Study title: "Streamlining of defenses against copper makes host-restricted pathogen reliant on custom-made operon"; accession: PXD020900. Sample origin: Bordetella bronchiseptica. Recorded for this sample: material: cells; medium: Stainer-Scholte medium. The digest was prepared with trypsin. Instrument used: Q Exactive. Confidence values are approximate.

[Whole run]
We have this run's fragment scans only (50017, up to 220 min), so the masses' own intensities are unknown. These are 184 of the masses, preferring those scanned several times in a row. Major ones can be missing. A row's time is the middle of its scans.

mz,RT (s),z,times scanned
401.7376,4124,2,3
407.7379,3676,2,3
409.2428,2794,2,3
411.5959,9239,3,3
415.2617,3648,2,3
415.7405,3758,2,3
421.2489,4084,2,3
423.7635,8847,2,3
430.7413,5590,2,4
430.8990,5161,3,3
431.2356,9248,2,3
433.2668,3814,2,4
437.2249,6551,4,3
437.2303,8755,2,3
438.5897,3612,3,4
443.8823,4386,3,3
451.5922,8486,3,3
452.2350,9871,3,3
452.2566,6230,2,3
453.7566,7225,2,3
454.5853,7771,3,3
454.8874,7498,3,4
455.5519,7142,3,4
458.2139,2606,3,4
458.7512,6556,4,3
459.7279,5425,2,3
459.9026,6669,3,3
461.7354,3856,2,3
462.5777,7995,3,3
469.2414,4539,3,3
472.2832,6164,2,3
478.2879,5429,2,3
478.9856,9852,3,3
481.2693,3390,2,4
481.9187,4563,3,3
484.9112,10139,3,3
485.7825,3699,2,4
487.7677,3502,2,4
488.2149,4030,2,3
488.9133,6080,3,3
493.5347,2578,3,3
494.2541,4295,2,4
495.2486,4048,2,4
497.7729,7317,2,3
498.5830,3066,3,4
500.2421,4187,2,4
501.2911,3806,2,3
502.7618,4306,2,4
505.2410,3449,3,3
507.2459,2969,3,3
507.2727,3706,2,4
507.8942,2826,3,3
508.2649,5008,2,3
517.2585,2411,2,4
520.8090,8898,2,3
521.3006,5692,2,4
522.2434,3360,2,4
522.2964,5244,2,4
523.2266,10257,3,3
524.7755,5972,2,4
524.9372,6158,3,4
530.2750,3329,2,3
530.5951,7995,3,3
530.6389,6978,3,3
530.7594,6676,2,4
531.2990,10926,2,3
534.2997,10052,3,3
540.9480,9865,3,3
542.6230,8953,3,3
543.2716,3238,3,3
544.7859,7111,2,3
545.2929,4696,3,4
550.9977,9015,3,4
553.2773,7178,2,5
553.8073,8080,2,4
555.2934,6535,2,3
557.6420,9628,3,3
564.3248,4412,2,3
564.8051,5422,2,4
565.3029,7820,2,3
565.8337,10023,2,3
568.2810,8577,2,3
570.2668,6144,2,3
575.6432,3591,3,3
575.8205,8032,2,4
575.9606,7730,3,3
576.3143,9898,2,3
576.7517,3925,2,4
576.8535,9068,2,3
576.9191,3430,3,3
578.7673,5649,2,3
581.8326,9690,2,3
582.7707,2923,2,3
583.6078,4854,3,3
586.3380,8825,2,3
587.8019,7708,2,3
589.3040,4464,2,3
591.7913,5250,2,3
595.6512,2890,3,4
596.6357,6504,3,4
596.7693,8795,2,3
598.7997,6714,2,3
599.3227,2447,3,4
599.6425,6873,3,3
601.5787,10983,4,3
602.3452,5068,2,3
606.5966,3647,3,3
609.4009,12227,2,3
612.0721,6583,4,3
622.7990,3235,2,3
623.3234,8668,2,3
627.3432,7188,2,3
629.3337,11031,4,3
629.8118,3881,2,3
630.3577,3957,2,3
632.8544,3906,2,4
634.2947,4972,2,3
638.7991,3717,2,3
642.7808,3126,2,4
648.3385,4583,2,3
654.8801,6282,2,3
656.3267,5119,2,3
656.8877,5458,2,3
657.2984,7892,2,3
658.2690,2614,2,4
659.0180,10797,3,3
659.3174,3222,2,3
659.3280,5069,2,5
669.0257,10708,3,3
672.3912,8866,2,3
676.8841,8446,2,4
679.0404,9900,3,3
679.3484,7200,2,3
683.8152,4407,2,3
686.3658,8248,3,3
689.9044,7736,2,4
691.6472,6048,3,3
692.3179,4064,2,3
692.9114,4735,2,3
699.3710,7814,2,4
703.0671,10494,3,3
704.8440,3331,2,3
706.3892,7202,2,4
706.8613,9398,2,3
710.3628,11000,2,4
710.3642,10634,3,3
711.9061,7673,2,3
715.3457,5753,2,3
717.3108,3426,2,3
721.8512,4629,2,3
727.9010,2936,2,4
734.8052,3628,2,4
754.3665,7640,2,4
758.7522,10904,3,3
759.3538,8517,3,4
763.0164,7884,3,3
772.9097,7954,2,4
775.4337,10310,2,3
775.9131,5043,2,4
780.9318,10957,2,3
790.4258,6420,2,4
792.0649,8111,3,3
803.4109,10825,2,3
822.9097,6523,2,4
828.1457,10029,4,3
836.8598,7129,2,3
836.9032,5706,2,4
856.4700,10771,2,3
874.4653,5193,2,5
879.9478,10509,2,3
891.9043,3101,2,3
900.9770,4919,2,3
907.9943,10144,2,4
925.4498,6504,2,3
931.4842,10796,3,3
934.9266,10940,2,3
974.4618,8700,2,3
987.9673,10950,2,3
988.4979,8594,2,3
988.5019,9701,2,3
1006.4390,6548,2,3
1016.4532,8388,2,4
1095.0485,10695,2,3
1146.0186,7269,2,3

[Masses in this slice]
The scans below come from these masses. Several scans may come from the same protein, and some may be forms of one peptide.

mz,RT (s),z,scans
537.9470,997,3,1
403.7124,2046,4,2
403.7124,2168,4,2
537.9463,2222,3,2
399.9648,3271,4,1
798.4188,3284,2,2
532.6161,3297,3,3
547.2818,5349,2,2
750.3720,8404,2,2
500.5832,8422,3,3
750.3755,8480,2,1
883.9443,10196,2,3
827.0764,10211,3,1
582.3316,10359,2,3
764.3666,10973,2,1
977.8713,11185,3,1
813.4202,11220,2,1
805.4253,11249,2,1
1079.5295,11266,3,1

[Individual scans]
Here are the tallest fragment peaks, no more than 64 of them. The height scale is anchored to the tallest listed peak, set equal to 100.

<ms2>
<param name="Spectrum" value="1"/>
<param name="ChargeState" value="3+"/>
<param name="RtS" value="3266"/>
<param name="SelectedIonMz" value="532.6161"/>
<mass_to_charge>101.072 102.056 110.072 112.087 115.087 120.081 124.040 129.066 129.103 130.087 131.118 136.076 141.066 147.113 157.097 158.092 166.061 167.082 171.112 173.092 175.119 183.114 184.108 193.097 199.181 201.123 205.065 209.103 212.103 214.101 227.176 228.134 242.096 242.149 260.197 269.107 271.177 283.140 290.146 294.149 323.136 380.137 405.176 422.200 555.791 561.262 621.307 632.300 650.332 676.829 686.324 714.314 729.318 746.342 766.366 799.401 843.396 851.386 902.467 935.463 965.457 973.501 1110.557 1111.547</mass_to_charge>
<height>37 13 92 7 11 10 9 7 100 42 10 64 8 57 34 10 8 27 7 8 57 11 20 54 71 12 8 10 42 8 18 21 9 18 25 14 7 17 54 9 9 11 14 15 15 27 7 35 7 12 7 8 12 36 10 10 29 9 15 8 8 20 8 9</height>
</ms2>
Peak identities: y1 at 147.113, y2 at 260.197, y7 at 902.467, y8 at 973.501, y9 at 1110.557, y9^2+ at 555.791, y10^2+ at 621.307, b2 at 227.176, y1-18 at 129.103, y1-17 at 130.087, y11-17^2+ at 676.829, a2 at 199.181, Imm-Q at 101.072, Imm-E at 102.056, Imm-H at 110.072, Imm-R-17 at 112.087
Plausible peptides:
* LLQMHANNREEIK (very high)

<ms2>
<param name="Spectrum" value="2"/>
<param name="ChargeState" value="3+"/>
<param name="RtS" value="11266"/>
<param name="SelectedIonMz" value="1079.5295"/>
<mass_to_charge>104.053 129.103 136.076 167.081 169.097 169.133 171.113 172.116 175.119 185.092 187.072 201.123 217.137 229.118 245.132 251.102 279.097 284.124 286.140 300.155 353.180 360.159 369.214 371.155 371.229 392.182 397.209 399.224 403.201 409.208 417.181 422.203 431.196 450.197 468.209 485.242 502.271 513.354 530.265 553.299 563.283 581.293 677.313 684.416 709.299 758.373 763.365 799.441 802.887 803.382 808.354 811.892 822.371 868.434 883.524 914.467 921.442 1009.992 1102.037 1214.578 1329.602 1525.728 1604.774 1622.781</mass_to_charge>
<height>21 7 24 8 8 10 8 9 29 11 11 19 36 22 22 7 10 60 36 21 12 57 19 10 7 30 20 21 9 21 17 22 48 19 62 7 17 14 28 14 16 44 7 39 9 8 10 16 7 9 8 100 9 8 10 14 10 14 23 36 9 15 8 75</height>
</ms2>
Peak identities: y1 at 175.119, y4 at 513.354, y6 at 684.416, y7 at 799.441, y8 at 914.467, y11 at 1214.578, y12 at 1329.602, y14 at 1525.728, y14^2+ at 763.365, y15 at 1622.781, y15^2+ at 811.892, y16^2+ at 868.434, y19^2+ at 1009.992, y21^2+ at 1102.037, b2 at 245.132, b3 at 360.159, b4 at 431.196, b5 at 530.265, b7 at 758.373, b8 at 921.442, y15-18 at 1604.774, y15-18^2+ at 802.887, y15-17^2+ at 803.382, a2 at 217.137, a4 at 403.201, a5 at 502.271, int. PS-18 at 167.081, int. PA at 169.097, int. AV at 171.113, int. PS at 185.092, int. DA at 187.072, int. LD-28 at 201.123, int. LD at 229.118, int. DY-28 at 251.102, int. DY at 279.097, int. PAD at 284.124, int. DAV at 286.140, int. LDA at 300.155, int. PSPA at 353.180, int. SPAD at 371.155, int. IDY at 392.182, int. PADI at 397.209, int. LDAV at 399.224, int. PPVD at 409.208, int. PSPAD at 468.209, int. PSPADI at 581.293, Imm-M at 104.053, Imm-Y at 136.076
Plausible peptides:
* MLDAVIDYLPSPADIPPVDGQDDDGNPIKR (very high)

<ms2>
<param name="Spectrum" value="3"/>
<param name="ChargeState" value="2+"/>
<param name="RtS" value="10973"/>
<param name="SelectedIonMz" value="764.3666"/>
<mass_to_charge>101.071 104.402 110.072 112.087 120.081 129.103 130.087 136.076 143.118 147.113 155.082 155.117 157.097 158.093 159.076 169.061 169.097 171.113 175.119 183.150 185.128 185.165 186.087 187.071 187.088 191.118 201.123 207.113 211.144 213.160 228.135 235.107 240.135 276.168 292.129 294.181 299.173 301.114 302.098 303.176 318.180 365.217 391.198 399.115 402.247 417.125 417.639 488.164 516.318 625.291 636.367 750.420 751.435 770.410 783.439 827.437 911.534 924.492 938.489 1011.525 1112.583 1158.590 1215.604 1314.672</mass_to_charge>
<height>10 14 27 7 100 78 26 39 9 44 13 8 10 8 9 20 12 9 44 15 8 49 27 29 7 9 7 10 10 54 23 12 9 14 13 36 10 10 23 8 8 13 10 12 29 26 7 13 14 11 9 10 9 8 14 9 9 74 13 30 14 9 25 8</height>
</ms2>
Peak identities: y1 at 147.113, y2 at 294.181, y3 at 365.217, y6 at 636.367, y7 at 783.439, y8 at 911.534, b2 at 187.071, b3 at 302.098, b4 at 417.125, b5 at 488.164, y1-18 at 129.103, y1-17 at 130.087, y2-18 at 276.168, b2-18 at 169.061, b4-18 at 399.115, a2 at 159.076, Imm-F at 120.081
Plausible peptides:
* [Formyl]-SADDAEKFSALAFK (high)

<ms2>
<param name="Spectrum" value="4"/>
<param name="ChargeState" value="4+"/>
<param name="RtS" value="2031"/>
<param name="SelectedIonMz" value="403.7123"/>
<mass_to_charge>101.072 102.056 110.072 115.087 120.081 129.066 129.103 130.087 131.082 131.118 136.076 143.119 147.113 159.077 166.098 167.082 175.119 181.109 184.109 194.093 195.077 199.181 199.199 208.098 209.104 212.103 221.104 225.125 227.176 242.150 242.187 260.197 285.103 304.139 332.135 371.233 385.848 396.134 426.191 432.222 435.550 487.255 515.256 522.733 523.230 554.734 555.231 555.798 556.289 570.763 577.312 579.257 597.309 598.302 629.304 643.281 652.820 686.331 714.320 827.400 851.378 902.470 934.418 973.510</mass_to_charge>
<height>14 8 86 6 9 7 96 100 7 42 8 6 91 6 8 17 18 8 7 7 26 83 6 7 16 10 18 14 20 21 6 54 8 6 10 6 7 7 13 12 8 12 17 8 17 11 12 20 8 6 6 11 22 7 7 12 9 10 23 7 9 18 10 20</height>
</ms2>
Relative to scan 1, this peptide measures about 15.99 Da heavier. The peaks in common include that scan's b2, y1, y2, y7 and y8. Moved by the same mass, divided by the ion's charge: that scan's y10^2+ to 629.304.
Peak identities: y1 at 147.113, y2 at 260.197, y7 at 902.470, y8 at 973.510, y8^2+ at 487.255, y10^2+ at 629.304, b2 at 227.176, y1-18 at 129.103, y1-17 at 130.087, y2-18 at 242.187, y3-18 at 371.233, y10-64^2+ at 597.309, a2 at 199.181, int. HA-28 at 181.109, int. HA at 209.104, int. LQ at 242.150, int. M[Oxidation]H at 285.103, Imm-Q at 101.072, Imm-E at 102.056, Imm-H at 110.072
Plausible peptides:
* LLQM[Oxidation]HANNREEIK (very high)

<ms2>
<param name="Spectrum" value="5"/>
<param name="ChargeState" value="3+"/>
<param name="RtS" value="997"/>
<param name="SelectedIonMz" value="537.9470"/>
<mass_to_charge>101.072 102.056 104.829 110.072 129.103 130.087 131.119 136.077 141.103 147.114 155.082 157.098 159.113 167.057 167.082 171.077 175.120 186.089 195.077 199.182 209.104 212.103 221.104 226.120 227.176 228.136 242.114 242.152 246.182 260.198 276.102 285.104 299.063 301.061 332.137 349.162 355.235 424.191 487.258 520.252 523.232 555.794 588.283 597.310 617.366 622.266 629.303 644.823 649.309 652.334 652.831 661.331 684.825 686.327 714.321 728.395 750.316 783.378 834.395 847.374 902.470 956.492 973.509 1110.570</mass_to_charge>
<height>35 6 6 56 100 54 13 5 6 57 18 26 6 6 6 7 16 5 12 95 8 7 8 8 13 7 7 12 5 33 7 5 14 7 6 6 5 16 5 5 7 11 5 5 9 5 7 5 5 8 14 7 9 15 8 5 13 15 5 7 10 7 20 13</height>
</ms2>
Same neutral mass as scan 4, at another charge, but 17 min earlier. The peaks in common include scan 4's b2, y1, y2, y7, y8, y8^2+ and y10^2+.
Peak identities: y1 at 147.114, y2 at 260.198, y7 at 902.470, y8 at 973.509, y8^2+ at 487.258, y9 at 1110.570, y9^2+ at 555.794, y10^2+ at 629.303, b2 at 227.176, b3 at 355.235, y1-18 at 129.103, y1-17 at 130.087, y8-17 at 956.492, y10-64^2+ at 597.310, y11-17^2+ at 684.825, a2 at 199.182, int. AN at 186.089, int. HA at 209.104, int. LQ at 242.152, int. QM[Oxidation] at 276.102, int. M[Oxidation]H at 285.104, Imm-Q at 101.072, Imm-E at 102.056, Imm-H at 110.072
Plausible peptides:
* LLQM[Oxidation]HANNREEIK (very high)

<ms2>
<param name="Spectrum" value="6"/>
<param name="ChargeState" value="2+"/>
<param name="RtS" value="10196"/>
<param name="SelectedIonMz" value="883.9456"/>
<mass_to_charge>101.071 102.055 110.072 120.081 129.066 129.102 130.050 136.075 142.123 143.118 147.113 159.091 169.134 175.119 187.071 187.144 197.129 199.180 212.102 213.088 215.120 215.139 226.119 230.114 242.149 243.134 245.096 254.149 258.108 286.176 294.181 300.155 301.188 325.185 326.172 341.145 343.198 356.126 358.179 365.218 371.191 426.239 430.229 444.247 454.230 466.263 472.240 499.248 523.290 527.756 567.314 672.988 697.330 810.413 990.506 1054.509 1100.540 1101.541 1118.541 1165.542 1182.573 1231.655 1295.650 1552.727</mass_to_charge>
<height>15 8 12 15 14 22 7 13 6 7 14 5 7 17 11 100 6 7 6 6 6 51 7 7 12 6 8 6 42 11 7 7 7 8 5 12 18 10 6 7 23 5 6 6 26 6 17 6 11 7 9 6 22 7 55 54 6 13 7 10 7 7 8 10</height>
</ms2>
Peak identities: y1 at 147.113, y2 at 294.181, y3 at 365.218, y4 at 466.263, y5 at 523.290, y6 at 697.330, y7 at 810.413, y9 at 1054.509, y9^2+ at 527.756, y10 at 1182.573, y11 at 1295.650, b2 at 215.139, b3 at 286.176, b4 at 343.198, b5 at 472.240, y1-18 at 129.102, y9-64 at 990.506, y10-17 at 1165.542, y11-64 at 1231.655, b2-18 at 197.129, b4-18 at 325.185, b5-18 at 454.230, b6-18 at 567.314, a2 at 187.144, a5 at 444.247, int. AG at 129.066, int. GE at 187.071, int. GTA-18 at 212.102, int. QP at 226.119, int. GTA at 230.114, int. IQ at 242.149, int. EI at 243.134, int. PM[Oxidation] at 245.096, int. AGE at 258.108, int. GEI at 300.155, int. PM[Oxidation]L at 358.179, int. EIQ at 371.191, Imm-Q at 101.071, Imm-E at 102.055, Imm-F at 120.081
Plausible peptides:
* TIAGEIQPM[Oxidation]LC[Propionamide]GTAFK (high)

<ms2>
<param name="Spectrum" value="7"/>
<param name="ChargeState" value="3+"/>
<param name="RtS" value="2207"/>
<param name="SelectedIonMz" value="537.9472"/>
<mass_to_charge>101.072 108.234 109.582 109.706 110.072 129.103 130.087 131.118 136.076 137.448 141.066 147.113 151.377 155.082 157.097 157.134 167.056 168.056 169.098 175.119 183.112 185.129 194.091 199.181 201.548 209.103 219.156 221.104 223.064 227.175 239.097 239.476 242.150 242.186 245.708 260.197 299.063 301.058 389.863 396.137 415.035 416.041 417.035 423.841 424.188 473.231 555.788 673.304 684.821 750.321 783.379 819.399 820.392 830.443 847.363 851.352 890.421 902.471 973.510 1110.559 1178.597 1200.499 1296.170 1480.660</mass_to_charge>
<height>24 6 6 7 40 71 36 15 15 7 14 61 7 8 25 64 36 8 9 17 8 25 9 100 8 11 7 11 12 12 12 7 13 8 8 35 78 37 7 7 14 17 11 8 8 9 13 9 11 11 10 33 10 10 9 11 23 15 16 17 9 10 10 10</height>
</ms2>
The same neutral mass as scan 4, at another charge, but 3 min later. Recurring here: that scan's b2, y1, y2, y7 and y8.
Peak identities: y1 at 147.113, y2 at 260.197, y7 at 902.471, y8 at 973.510, y9 at 1110.559, y9^2+ at 555.788, b2 at 227.175, y1-18 at 129.103, y1-17 at 130.087, y2-18 at 242.186, y11-17^2+ at 684.821, a2 at 199.181, Imm-Q at 101.072, Imm-H at 110.072
Plausible peptides:
* LLQM[Oxidation]HANNREEIK (very high)

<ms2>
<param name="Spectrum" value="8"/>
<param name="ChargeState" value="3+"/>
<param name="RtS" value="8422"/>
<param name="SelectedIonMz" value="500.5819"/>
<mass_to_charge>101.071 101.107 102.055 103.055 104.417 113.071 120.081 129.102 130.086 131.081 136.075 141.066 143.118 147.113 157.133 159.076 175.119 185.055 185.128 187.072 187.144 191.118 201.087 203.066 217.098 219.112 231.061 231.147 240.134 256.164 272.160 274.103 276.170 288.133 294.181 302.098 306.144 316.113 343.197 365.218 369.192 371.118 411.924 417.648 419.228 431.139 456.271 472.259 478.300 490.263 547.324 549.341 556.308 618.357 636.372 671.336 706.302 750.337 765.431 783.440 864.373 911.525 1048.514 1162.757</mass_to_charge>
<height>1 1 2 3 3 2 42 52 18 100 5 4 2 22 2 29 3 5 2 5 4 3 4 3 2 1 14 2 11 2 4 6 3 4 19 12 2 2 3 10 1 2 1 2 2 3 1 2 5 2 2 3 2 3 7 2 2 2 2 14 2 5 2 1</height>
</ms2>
Against scan 3, the neutral mass is about 27.99 Da lighter. The peaks in common include that scan's y1, y2, y3, y6, y7 and y8. Shifted by that mass: that scan's b2 to 159.076, b3 to 274.103.
Peak identities: y1 at 147.113, y2 at 294.181, y3 at 365.218, y4 at 478.300, y5 at 549.341, y6 at 636.372, y7 at 783.440, y8 at 911.525, y8^2+ at 456.271, y10^2+ at 556.308, y12^2+ at 671.336, b2 at 159.076, b3 at 274.103, b8 at 864.373, y1-18 at 129.102, y1-17 at 130.086, y2-18 at 276.170, y6-18 at 618.357, y7-18 at 765.431, b2-18 at 141.066, b4-18 at 371.118, a2 at 131.081, int. AL-28 at 157.133, int. AL at 185.128, int. AD at 187.072, int. AF-28 at 191.118, int. AE at 201.087, int. DD-28 at 203.066, int. AF at 219.112, int. DD at 231.061, int. ALA at 256.164, int. SAL at 272.160, int. FSA-18 at 288.133, int. ADD at 302.098, int. FSA at 306.144, int. DAE at 316.113, int. SALA at 343.197, int. FSAL at 419.228, int. DDAE at 431.139, Imm-K at 101.107, Imm-E at 102.055, Imm-F at 120.081
Plausible peptides:
* SADDAEKFSALAFK (very high)

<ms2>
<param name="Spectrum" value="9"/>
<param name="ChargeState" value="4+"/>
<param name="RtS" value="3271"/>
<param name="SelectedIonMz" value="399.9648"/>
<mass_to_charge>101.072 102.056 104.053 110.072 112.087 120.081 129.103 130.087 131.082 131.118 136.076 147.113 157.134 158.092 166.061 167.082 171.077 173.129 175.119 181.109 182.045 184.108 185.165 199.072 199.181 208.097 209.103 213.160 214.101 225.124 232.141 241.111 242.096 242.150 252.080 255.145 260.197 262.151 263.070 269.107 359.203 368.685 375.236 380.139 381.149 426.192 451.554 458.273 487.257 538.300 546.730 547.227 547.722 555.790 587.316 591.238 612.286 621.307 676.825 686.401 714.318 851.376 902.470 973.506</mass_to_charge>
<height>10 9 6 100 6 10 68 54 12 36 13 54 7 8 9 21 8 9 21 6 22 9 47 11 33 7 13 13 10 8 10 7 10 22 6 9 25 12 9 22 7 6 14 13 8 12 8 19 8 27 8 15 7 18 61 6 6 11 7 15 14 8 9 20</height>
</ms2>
Peak identities: y1 at 147.113, y2 at 260.197, y7 at 902.470, y8 at 973.506, y8^2+ at 487.257, y9^2+ at 555.790, y10^2+ at 621.307, y1-18 at 129.103, y1-17 at 130.087, y11-17^2+ at 676.825, a2 at 199.181, Imm-Q at 101.072, Imm-E at 102.056, Imm-M at 104.053, Imm-H at 110.072, Imm-R-17 at 112.087
Plausible peptides:
* LLQMHANNREEIK picked at isotope +1 (high)

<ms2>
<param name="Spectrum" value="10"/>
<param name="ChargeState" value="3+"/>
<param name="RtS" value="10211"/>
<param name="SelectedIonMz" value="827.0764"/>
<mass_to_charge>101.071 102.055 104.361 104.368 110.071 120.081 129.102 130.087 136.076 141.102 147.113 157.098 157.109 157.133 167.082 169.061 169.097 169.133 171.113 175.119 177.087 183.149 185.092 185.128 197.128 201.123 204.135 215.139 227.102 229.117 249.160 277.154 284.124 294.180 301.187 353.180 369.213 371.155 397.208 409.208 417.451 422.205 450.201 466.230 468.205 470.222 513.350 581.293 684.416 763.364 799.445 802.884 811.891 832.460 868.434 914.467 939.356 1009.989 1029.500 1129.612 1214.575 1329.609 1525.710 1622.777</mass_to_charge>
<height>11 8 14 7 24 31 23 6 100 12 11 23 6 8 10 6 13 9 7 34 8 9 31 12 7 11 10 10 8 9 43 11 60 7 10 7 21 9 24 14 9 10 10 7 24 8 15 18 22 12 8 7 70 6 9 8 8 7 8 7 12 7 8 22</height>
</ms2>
Relative to scan 2, this peptide measures about 757.36 Da lighter. Shared peaks include scan 2's y11, y12, y14, y14^2+, y15, y15^2+, y16^2+ and y19^2+.
Peak identities: y1 at 175.119, y4 at 513.350, y6 at 684.416, y7 at 799.445, y8 at 914.467, y9 at 1029.500, y11 at 1214.575, y12 at 1329.609, y14 at 1525.710, y14^2+ at 763.364, y15 at 1622.777, y15^2+ at 811.891, y16^2+ at 868.434, y19^2+ at 1009.989, b2 at 277.154, y1-18 at 157.109, y15-18^2+ at 802.884, a2 at 249.160, int. PAD at 284.124, int. PPV at 294.180, int. PSPA at 353.180, int. SPAD at 371.155, int. PADI at 397.208, int. PPVD at 409.208, int. PPVDG at 466.230, int. PSPAD at 468.205, int. PSPADI at 581.293, Imm-Q at 101.071, Imm-Y at 136.076
Plausible peptides:
* YLPSPADIPPVDGQDDDGNPIKR (very high)

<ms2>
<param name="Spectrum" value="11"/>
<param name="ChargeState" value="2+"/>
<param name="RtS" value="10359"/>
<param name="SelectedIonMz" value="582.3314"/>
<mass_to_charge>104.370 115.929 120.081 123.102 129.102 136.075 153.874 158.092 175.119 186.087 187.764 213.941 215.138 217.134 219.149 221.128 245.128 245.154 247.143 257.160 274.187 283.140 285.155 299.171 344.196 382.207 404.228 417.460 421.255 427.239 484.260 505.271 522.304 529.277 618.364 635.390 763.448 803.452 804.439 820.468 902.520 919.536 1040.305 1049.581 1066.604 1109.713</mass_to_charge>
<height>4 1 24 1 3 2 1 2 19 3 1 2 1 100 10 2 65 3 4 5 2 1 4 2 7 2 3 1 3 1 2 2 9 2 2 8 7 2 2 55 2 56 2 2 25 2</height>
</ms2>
Peak identities: y1 at 175.119, y2 at 274.187, y3 at 421.255, y4 at 522.304, y5 at 635.390, y6 at 763.448, y7 at 820.468, y8 at 919.536, y9 at 1066.604, b2 at 245.128, b3 at 344.196, b5 at 529.277, y1-17 at 158.092, y2-17 at 257.160, y3-17 at 404.228, y5-17 at 618.364, y9-17 at 1049.581, a2 at 217.134, int. GQ at 186.087, int. LT at 215.138, int. FV-28 at 219.149, int. FV at 247.143, int. VGQ at 285.155, int. GQL at 299.171, Imm-F at 120.081
Plausible peptides:
* PFVGQLTFVR (very high)

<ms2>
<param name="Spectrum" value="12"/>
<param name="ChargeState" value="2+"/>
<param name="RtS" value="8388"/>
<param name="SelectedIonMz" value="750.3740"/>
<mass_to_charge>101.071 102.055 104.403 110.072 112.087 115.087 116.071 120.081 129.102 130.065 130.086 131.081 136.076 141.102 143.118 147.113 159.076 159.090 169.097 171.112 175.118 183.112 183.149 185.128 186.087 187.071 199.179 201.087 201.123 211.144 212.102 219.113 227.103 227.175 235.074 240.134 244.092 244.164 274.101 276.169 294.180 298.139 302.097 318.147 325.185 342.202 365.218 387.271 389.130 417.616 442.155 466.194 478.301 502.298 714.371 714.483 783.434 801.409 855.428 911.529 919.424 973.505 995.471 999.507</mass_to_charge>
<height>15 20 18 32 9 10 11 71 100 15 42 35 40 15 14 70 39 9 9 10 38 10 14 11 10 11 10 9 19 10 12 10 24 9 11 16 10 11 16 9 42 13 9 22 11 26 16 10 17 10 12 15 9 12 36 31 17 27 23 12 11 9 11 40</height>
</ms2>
Same neutral mass as scan 8, in a different charge state. Recurring here: scan 8's b2, b3, y1, y2, y3, y4, y7 and y8.
Peak identities: y1 at 147.113, y2 at 294.180, y3 at 365.218, y4 at 478.301, y7 at 783.434, y8 at 911.529, b2 at 159.076, b3 at 274.101, b4 at 389.130, y1-18 at 129.102, y1-17 at 130.086, y2-18 at 276.169, b5-18 at 442.155, a2 at 131.081, int. ADD at 302.097, Imm-E at 102.055, Imm-F at 120.081
Plausible peptides:
* SADDAEKFSALAFK (very high)

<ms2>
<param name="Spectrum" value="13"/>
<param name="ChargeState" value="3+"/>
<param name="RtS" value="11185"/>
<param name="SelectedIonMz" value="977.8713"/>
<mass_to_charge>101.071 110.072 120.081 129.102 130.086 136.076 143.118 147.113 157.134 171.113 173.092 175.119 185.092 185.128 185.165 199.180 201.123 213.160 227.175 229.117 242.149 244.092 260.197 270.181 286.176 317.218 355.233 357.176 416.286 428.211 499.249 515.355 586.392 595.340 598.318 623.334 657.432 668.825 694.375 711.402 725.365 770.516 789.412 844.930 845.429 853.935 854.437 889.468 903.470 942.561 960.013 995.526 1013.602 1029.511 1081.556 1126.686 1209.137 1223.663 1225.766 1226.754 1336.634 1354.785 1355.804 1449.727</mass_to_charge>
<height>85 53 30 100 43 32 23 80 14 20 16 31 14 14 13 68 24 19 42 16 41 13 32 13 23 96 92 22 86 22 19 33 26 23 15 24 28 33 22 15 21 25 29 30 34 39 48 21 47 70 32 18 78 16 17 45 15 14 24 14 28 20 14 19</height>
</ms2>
Against scan 1, the neutral mass is about 1335.77 Da heavier. Recurring here: that scan's b2, y1 and y2. Moved by the same mass, divided by the ion's charge: scan 1's y9^2+ to 1223.663 (y23^2+ here).
Peak identities: y1 at 147.113, y2 at 260.197, y3 at 317.218, y4 at 416.286, y5 at 515.355, y6 at 586.392, y7 at 657.432, y8 at 770.516, y10 at 942.561, y11 at 1013.602, y12 at 1126.686, y14 at 1354.785, y23^2+ at 1223.663, b2 at 227.175, b3 at 355.233, b5 at 623.334, b6 at 694.375, b11 at 1336.634, b11^2+ at 668.825, b12 at 1449.727, b12^2+ at 725.365, b13^2+ at 789.412, b14^2+ at 853.935, b15^2+ at 903.470, b16^2+ at 960.013, b17^2+ at 995.526, b19^2+ at 1081.556, b22^2+ at 1209.137, y1-18 at 129.102, y1-17 at 130.086, b14-18^2+ at 844.930, b14-17^2+ at 845.429, a2 at 199.180, a5 at 595.340, int. AV-28 at 143.118, int. LA-28 at 157.134, int. AV at 171.113, int. LA at 185.128, int. VL-28 at 185.165, int. EV-28 at 201.123, int. VL at 213.160, int. EV at 229.117, int. LQ at 242.149, int. AGD at 244.092, int. AVV at 270.181, int. LAGD at 357.176, Imm-Q at 101.071, Imm-H at 110.072, b14^2+ isotope at 854.437
Plausible peptides:
* LLQMHANNREEIKEVLAGDIAAVVGLK (very high)

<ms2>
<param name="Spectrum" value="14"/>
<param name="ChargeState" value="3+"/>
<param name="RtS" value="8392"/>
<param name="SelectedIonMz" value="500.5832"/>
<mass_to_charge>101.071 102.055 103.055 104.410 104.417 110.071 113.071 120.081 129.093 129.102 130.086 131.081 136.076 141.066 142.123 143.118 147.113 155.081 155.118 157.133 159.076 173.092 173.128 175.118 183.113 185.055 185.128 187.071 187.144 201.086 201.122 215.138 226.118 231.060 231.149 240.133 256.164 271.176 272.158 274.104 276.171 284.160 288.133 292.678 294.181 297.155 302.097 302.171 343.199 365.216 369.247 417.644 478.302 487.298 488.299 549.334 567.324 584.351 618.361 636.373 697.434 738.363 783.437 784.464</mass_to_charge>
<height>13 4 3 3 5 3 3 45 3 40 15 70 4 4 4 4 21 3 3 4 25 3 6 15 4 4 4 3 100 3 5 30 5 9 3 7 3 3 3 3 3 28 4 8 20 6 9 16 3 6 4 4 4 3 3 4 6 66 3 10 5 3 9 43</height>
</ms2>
Same precursor as scan 8. The peaks in common include that scan's b3, y1, y2, y3, y4, y5, y6 and y7.
Peak identities: y1 at 147.113, y2 at 294.181, y3 at 365.216, y3^2+ at 183.113, y4 at 478.302, y5 at 549.334, y6 at 636.373, y7 at 783.437, b2 at 159.076, b3 at 274.104, y1-18 at 129.102, y1-17 at 130.086, y2-18 at 276.171, y6-18 at 618.361, b2-18 at 141.066, a2 at 131.081, int. ALA at 256.164, int. SAL at 272.158, int. ADD at 302.097, int. SALA at 343.199, Imm-E at 102.055, Imm-F at 120.081
Plausible peptides:
* SADDAEKFSALAFK (very high)
Probably mixed in: TLSLPGAALR [z=2] - y1 at 175.118, b2 at 215.138, b3 at 302.171, y5 at 487.298, y6 at 584.351, y7 at 697.434, y8 at 784.464

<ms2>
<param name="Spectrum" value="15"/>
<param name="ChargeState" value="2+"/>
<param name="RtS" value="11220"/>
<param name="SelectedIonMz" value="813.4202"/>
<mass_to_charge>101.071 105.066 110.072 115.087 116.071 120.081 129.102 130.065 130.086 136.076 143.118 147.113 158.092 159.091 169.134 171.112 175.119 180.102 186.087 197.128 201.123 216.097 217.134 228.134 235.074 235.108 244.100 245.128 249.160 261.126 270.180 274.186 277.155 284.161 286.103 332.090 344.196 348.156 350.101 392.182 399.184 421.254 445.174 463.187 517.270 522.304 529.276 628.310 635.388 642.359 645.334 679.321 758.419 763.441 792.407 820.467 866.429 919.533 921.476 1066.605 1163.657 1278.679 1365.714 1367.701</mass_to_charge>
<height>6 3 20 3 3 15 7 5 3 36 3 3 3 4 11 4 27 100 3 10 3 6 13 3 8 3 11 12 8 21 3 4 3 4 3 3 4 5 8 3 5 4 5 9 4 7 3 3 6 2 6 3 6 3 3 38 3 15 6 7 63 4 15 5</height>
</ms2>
Against scan 11, the neutral mass is about 462.18 Da heavier. Recurring here: scan 11's y2, y3, y4, y5, y6, y7, y8 and y9.
Peak identities: y1 at 175.119, y2 at 274.186, y3 at 421.254, y4 at 522.304, y5 at 635.388, y6 at 763.441, y7 at 820.467, y8 at 919.533, y9 at 1066.605, y10 at 1163.657, y11 at 1278.679, y12 at 1365.714, b2 at 261.126, b3 at 348.156, b4 at 463.187, y1-17 at 158.092, b2-64 at 197.128, b3-64 at 284.161, b4-64 at 399.184, b4-18 at 445.174, int. GQ at 186.087, int. PF-28 at 217.134, int. M[Oxidation]S at 235.074, int. PF at 245.128, int. M[Oxidation]SD-18 at 332.090, int. PFV at 344.196, int. M[Oxidation]SD at 350.101, int. PFVGQ at 529.276, int. PFVGQL at 642.359, Imm-Q at 101.071, Imm-F at 120.081
Plausible peptides:
* LM[Oxidation]SDPFVGQLTFVR (very high)

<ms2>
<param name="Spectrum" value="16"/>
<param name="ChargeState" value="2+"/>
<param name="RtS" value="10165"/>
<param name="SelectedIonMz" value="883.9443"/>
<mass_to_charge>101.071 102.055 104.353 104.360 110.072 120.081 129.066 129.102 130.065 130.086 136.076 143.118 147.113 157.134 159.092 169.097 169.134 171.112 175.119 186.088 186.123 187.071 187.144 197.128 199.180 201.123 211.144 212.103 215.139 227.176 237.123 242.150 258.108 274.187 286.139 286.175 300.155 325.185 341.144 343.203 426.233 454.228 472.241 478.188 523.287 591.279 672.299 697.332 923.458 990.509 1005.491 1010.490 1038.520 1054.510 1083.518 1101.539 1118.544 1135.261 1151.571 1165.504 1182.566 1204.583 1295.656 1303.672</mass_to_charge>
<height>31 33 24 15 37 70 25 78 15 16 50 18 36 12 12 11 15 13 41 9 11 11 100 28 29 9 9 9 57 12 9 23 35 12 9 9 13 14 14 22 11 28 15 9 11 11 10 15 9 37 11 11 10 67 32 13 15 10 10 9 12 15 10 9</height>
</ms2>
The same precursor as scan 6. The peaks in common include that scan's b4, b5, y1, y5, y6, y9, y10 and y11.
Peak identities: y1 at 147.113, y5 at 523.287, y6 at 697.332, y9 at 1054.510, y10 at 1182.566, y11 at 1295.656, b2 at 215.139, b3 at 286.175, b4 at 343.203, b5 at 472.241, y1-18 at 129.102, y1-17 at 130.086, y9-64 at 990.509, b2-18 at 197.128, b4-18 at 325.185, b5-18 at 454.228, a2 at 187.144, int. IAG at 242.150, int. AGE at 258.108, int. GEI at 300.155, Imm-Q at 101.071, Imm-E at 102.055, Imm-F at 120.081
Plausible peptides:
* TIAGEIQPM[Oxidation]LC[Propionamide]GTAFK (high)

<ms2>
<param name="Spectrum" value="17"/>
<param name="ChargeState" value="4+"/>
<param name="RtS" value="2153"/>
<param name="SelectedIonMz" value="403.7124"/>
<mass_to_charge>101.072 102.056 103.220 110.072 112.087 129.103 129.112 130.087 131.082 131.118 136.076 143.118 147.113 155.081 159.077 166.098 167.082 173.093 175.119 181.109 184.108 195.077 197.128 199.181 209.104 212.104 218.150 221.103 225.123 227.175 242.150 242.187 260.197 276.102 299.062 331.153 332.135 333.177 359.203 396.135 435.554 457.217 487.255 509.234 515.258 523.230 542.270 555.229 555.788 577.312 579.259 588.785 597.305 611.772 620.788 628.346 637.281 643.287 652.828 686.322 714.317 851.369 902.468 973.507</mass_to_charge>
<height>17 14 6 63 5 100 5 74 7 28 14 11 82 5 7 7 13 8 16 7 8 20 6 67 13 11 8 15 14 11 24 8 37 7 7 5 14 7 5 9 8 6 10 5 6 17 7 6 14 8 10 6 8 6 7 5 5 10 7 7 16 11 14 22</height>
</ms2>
Same precursor as scan 4, but 2 min later. Recurring here: scan 4's b2, y1, y2, y7, y8 and y8^2+.
Peak identities: y1 at 147.113, y2 at 260.197, y7 at 902.468, y8 at 973.507, y8^2+ at 487.255, y9^2+ at 555.788, b2 at 227.175, y1-18 at 129.103, y1-17 at 130.087, y2-18 at 242.187, y10-17^2+ at 620.788, a2 at 199.181, Imm-Q at 101.072, Imm-E at 102.056, Imm-H at 110.072, Imm-R-17 at 112.087, Imm-R at 129.112
Plausible peptides:
* LLQM[Oxidation]HANNREEIK (very high)

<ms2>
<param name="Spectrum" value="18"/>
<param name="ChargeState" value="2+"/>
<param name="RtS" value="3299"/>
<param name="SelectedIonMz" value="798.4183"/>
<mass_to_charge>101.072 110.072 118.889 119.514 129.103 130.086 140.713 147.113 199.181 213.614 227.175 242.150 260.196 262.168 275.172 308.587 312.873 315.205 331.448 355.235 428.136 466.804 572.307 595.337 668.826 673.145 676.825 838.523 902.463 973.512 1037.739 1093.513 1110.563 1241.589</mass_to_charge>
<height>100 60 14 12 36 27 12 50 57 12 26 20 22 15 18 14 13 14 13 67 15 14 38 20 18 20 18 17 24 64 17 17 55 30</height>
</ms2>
The same neutral mass as scan 1, at another charge. The peaks in common include that scan's b2, y1, y2, y7, y8 and y9.
Peak identities: y1 at 147.113, y2 at 260.196, y7 at 902.463, y8 at 973.512, y9 at 1110.563, y10 at 1241.589, b2 at 227.175, b3 at 355.235, b11^2+ at 668.826, y1-18 at 129.103, y1-17 at 130.086, y11-17^2+ at 676.825, a2 at 199.181, int. LQ at 242.150, Imm-Q at 101.072, Imm-H at 110.072
Plausible peptides:
* LLQMHANNREEIK (very high)

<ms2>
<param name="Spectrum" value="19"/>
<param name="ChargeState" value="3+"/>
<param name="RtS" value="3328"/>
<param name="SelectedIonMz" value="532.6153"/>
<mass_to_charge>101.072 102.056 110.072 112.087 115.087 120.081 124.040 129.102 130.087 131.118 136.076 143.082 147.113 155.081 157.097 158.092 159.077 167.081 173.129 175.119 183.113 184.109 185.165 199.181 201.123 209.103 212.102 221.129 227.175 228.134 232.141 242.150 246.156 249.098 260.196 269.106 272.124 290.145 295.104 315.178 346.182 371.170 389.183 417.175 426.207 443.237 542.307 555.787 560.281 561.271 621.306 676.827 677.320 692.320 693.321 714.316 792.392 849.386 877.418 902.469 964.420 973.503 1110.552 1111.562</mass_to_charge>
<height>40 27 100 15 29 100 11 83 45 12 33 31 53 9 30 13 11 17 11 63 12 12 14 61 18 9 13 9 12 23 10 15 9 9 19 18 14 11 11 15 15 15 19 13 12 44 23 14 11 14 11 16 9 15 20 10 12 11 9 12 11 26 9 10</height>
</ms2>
The same neutral mass as scan 18, at another charge and at about the same time. Recurring here: scan 18's b2, y1, y2, y7, y8 and y9.
Peak identities: y1 at 147.113, y2 at 260.196, y7 at 902.469, y8 at 973.503, y9 at 1110.552, y9^2+ at 555.787, y10^2+ at 621.306, b2 at 227.175, y1-18 at 129.102, y1-17 at 130.087, y11-17^2+ at 676.827, a2 at 199.181, Imm-Q at 101.072, Imm-E at 102.056, Imm-H at 110.072, Imm-R-17 at 112.087, y9 isotope at 1111.562
Plausible peptides:
* LLQMHANNREEIK (very high)

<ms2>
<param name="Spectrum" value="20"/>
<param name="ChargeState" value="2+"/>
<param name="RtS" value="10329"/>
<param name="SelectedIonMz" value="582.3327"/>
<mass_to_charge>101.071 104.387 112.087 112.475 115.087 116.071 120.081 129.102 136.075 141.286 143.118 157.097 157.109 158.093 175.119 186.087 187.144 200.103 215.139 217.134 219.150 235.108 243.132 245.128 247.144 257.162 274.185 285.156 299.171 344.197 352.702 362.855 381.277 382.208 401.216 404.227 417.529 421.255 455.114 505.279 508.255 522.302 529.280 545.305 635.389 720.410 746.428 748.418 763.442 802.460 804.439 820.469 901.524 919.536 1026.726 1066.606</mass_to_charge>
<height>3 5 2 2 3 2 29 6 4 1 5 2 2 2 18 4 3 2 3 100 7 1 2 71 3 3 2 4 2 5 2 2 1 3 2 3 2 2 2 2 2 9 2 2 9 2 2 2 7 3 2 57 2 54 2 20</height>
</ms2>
Same precursor as scan 11. Shared peaks include that scan's y2, y3, y4, y5, y6, y7, y8 and y9.
Peak identities: y1 at 175.119, y2 at 274.185, y3 at 421.255, y4 at 522.302, y5 at 635.389, y6 at 763.442, y7 at 820.469, y8 at 919.536, y9 at 1066.606, b2 at 245.128, b3 at 344.197, b4 at 401.216, b5 at 529.280, y1-18 at 157.109, y1-17 at 158.093, y2-17 at 257.162, y3-17 at 404.227, y4-17 at 505.279, y6-17 at 746.428, y7-18 at 802.460, y8-18 at 901.524, a2 at 217.134, int. VG-28 at 129.102, int. VG at 157.097, int. GQ at 186.087, int. LT-28 at 187.144, int. LT at 215.139, int. FV-28 at 219.150, int. FV at 247.144, int. VGQ at 285.156, int. GQL at 299.171, Imm-Q at 101.071, Imm-R-17 at 112.087, Imm-F at 120.081
Plausible peptides:
* PFVGQLTFVR (very high)

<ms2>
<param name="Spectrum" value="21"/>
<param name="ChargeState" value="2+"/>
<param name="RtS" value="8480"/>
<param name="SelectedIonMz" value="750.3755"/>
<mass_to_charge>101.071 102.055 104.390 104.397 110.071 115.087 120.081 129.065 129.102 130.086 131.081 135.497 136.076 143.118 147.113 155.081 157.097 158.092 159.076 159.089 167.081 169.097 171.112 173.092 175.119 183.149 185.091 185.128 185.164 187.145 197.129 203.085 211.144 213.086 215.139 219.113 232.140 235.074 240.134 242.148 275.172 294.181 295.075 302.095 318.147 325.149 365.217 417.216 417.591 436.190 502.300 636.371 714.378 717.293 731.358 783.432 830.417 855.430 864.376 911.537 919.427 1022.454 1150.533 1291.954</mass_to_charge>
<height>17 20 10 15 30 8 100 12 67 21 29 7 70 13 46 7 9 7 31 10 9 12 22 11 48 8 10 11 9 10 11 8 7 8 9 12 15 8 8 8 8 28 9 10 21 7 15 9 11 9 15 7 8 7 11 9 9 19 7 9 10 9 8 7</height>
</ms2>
Same precursor as scan 12, but 2 min later. Recurring here: that scan's b2, y1, y2, y3, y7 and y8.
Peak identities: y1 at 147.113, y2 at 294.181, y3 at 365.217, y6 at 636.371, y7 at 783.432, y8 at 911.537, b2 at 159.076, b7 at 717.293, b8 at 864.376, b10 at 1022.454, y1-18 at 129.102, y1-17 at 130.086, a2 at 131.081, int. ADD at 302.095, Imm-E at 102.055, Imm-F at 120.081
Plausible peptides:
* SADDAEKFSALAFK (very high)

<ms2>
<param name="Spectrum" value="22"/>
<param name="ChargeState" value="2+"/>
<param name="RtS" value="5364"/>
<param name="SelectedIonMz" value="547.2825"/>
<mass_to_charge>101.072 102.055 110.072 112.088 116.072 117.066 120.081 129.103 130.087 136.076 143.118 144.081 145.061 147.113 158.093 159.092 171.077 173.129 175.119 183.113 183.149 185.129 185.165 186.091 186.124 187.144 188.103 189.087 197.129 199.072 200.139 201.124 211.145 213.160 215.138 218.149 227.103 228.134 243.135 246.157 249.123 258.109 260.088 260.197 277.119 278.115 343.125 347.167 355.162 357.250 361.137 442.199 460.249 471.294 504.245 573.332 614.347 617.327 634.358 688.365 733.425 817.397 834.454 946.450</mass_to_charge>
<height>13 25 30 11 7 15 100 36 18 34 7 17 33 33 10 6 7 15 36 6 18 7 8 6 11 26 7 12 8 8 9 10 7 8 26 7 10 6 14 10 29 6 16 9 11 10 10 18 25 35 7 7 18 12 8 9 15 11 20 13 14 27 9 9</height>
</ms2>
Peak identities: y1 at 147.113, y2 at 260.197, y3 at 357.250, y4 at 471.294, y5 at 634.358, y6 at 733.425, b2 at 145.061, b3 at 260.088, b4 at 361.137, y1-18 at 129.103, y1-17 at 130.087, y5-17 at 617.327, b4-18 at 343.125, a2 at 117.066, Imm-Y at 136.076
Plausible peptides:
* SGDTVYNPIK (very high)

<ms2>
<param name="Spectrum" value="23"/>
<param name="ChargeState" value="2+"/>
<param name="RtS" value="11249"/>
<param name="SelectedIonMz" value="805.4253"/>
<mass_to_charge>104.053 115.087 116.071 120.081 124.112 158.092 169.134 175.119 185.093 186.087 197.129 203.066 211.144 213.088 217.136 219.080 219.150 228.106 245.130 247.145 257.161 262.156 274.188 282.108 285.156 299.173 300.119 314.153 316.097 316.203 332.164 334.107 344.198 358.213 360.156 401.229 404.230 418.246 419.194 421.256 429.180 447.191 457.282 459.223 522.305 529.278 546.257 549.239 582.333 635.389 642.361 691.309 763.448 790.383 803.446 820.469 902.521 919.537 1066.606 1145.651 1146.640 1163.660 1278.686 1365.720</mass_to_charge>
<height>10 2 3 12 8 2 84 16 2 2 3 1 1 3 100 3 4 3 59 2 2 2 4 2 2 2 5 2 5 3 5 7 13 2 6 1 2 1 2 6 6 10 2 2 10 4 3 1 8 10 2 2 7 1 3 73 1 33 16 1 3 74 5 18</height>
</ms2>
Against scan 15, this peptide measures about 15.99 Da lighter. Shared peaks include that scan's y5, y6, y7, y8, y9, y10, y11 and y12. Shifted by that mass: scan 15's b2 to 245.130, b3 to 332.164, b4 to 447.191.
Peak identities: y1 at 175.119, y2 at 274.188, y3 at 421.256, y4 at 522.305, y5 at 635.389, y6 at 763.448, y7 at 820.469, y8 at 919.537, y9 at 1066.606, y10 at 1163.660, y10^2+ at 582.333, y11 at 1278.686, y12 at 1365.720, b2 at 245.130, b3 at 332.164, b4 at 447.191, b6 at 691.309, b7 at 790.383, y1-17 at 158.092, y2-17 at 257.161, y3-17 at 404.230, y7-17 at 803.446, y10-18 at 1145.651, y10-17 at 1146.640, b3-18 at 314.153, b4-18 at 429.180, a2 at 217.136, a4 at 419.194, int. DP-28 at 185.093, int. GQ at 186.087, int. SD at 203.066, int. DP at 213.088, int. MS at 219.080, int. FV-28 at 219.150, int. FV at 247.145, int. SDP-18 at 282.108, int. VGQ at 285.156, int. GQL at 299.173, int. SDP at 300.119, int. MSD-18 at 316.097, int. MSD at 334.107, int. PFV at 344.198, int. DPF at 360.156, int. DPFV at 459.223, int. PFVGQ at 529.278, int. PFVGQL at 642.361, Imm-M at 104.053, Imm-F at 120.081
Plausible peptides:
* LMSDPFVGQLTFVR (very high)

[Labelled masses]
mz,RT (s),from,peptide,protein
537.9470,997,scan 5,LLQM[Oxidation]HANNREEIK,fusA1
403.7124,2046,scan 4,LLQM[Oxidation]HANNREEIK,fusA1
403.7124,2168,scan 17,LLQM[Oxidation]HANNREEIK,fusA1
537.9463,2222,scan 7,LLQM[Oxidation]HANNREEIK,fusA1
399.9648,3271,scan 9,LLQMHANNREEIK picked at isotope +1,fusA1
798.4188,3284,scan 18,LLQMHANNREEIK,fusA1
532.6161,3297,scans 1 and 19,LLQMHANNREEIK,fusA1
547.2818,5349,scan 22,SGDTVYNPIK,fusA1
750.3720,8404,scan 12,SADDAEKFSALAFK,fusA1
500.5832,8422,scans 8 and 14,SADDAEKFSALAFK,fusA1
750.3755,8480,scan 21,SADDAEKFSALAFK,fusA1
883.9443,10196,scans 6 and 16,TIAGEIQPM[Oxidation]LC[Propionamide]GTAFK,fusA1
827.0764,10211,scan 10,YLPSPADIPPVDGQDDDGNPIKR,fusA1
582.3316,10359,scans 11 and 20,PFVGQLTFVR,fusA1
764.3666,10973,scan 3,[Formyl]-SADDAEKFSALAFK,fusA1
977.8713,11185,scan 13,LLQMHANNREEIKEVLAGDIAAVVGLK,fusA1
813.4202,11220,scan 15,LM[Oxidation]SDPFVGQLTFVR,fusA1
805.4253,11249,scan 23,LMSDPFVGQLTFVR,fusA1
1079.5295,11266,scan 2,MLDAVIDYLPSPADIPPVDGQDDDGNPIKR,fusA1

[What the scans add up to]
- Scans 1, 2, 3, 4, 5, 6, 7, 8, 9, 10, 11, 12, 13, 14, 15, 16, 17, 18, 19, 20, 21, 22 and 23: 9 peptides of Elongation factor G 1 (fusA1, Q7WRC7). These scans cover residues 256-271, 278-335, 343-352 and 361-387 of its 700 residues.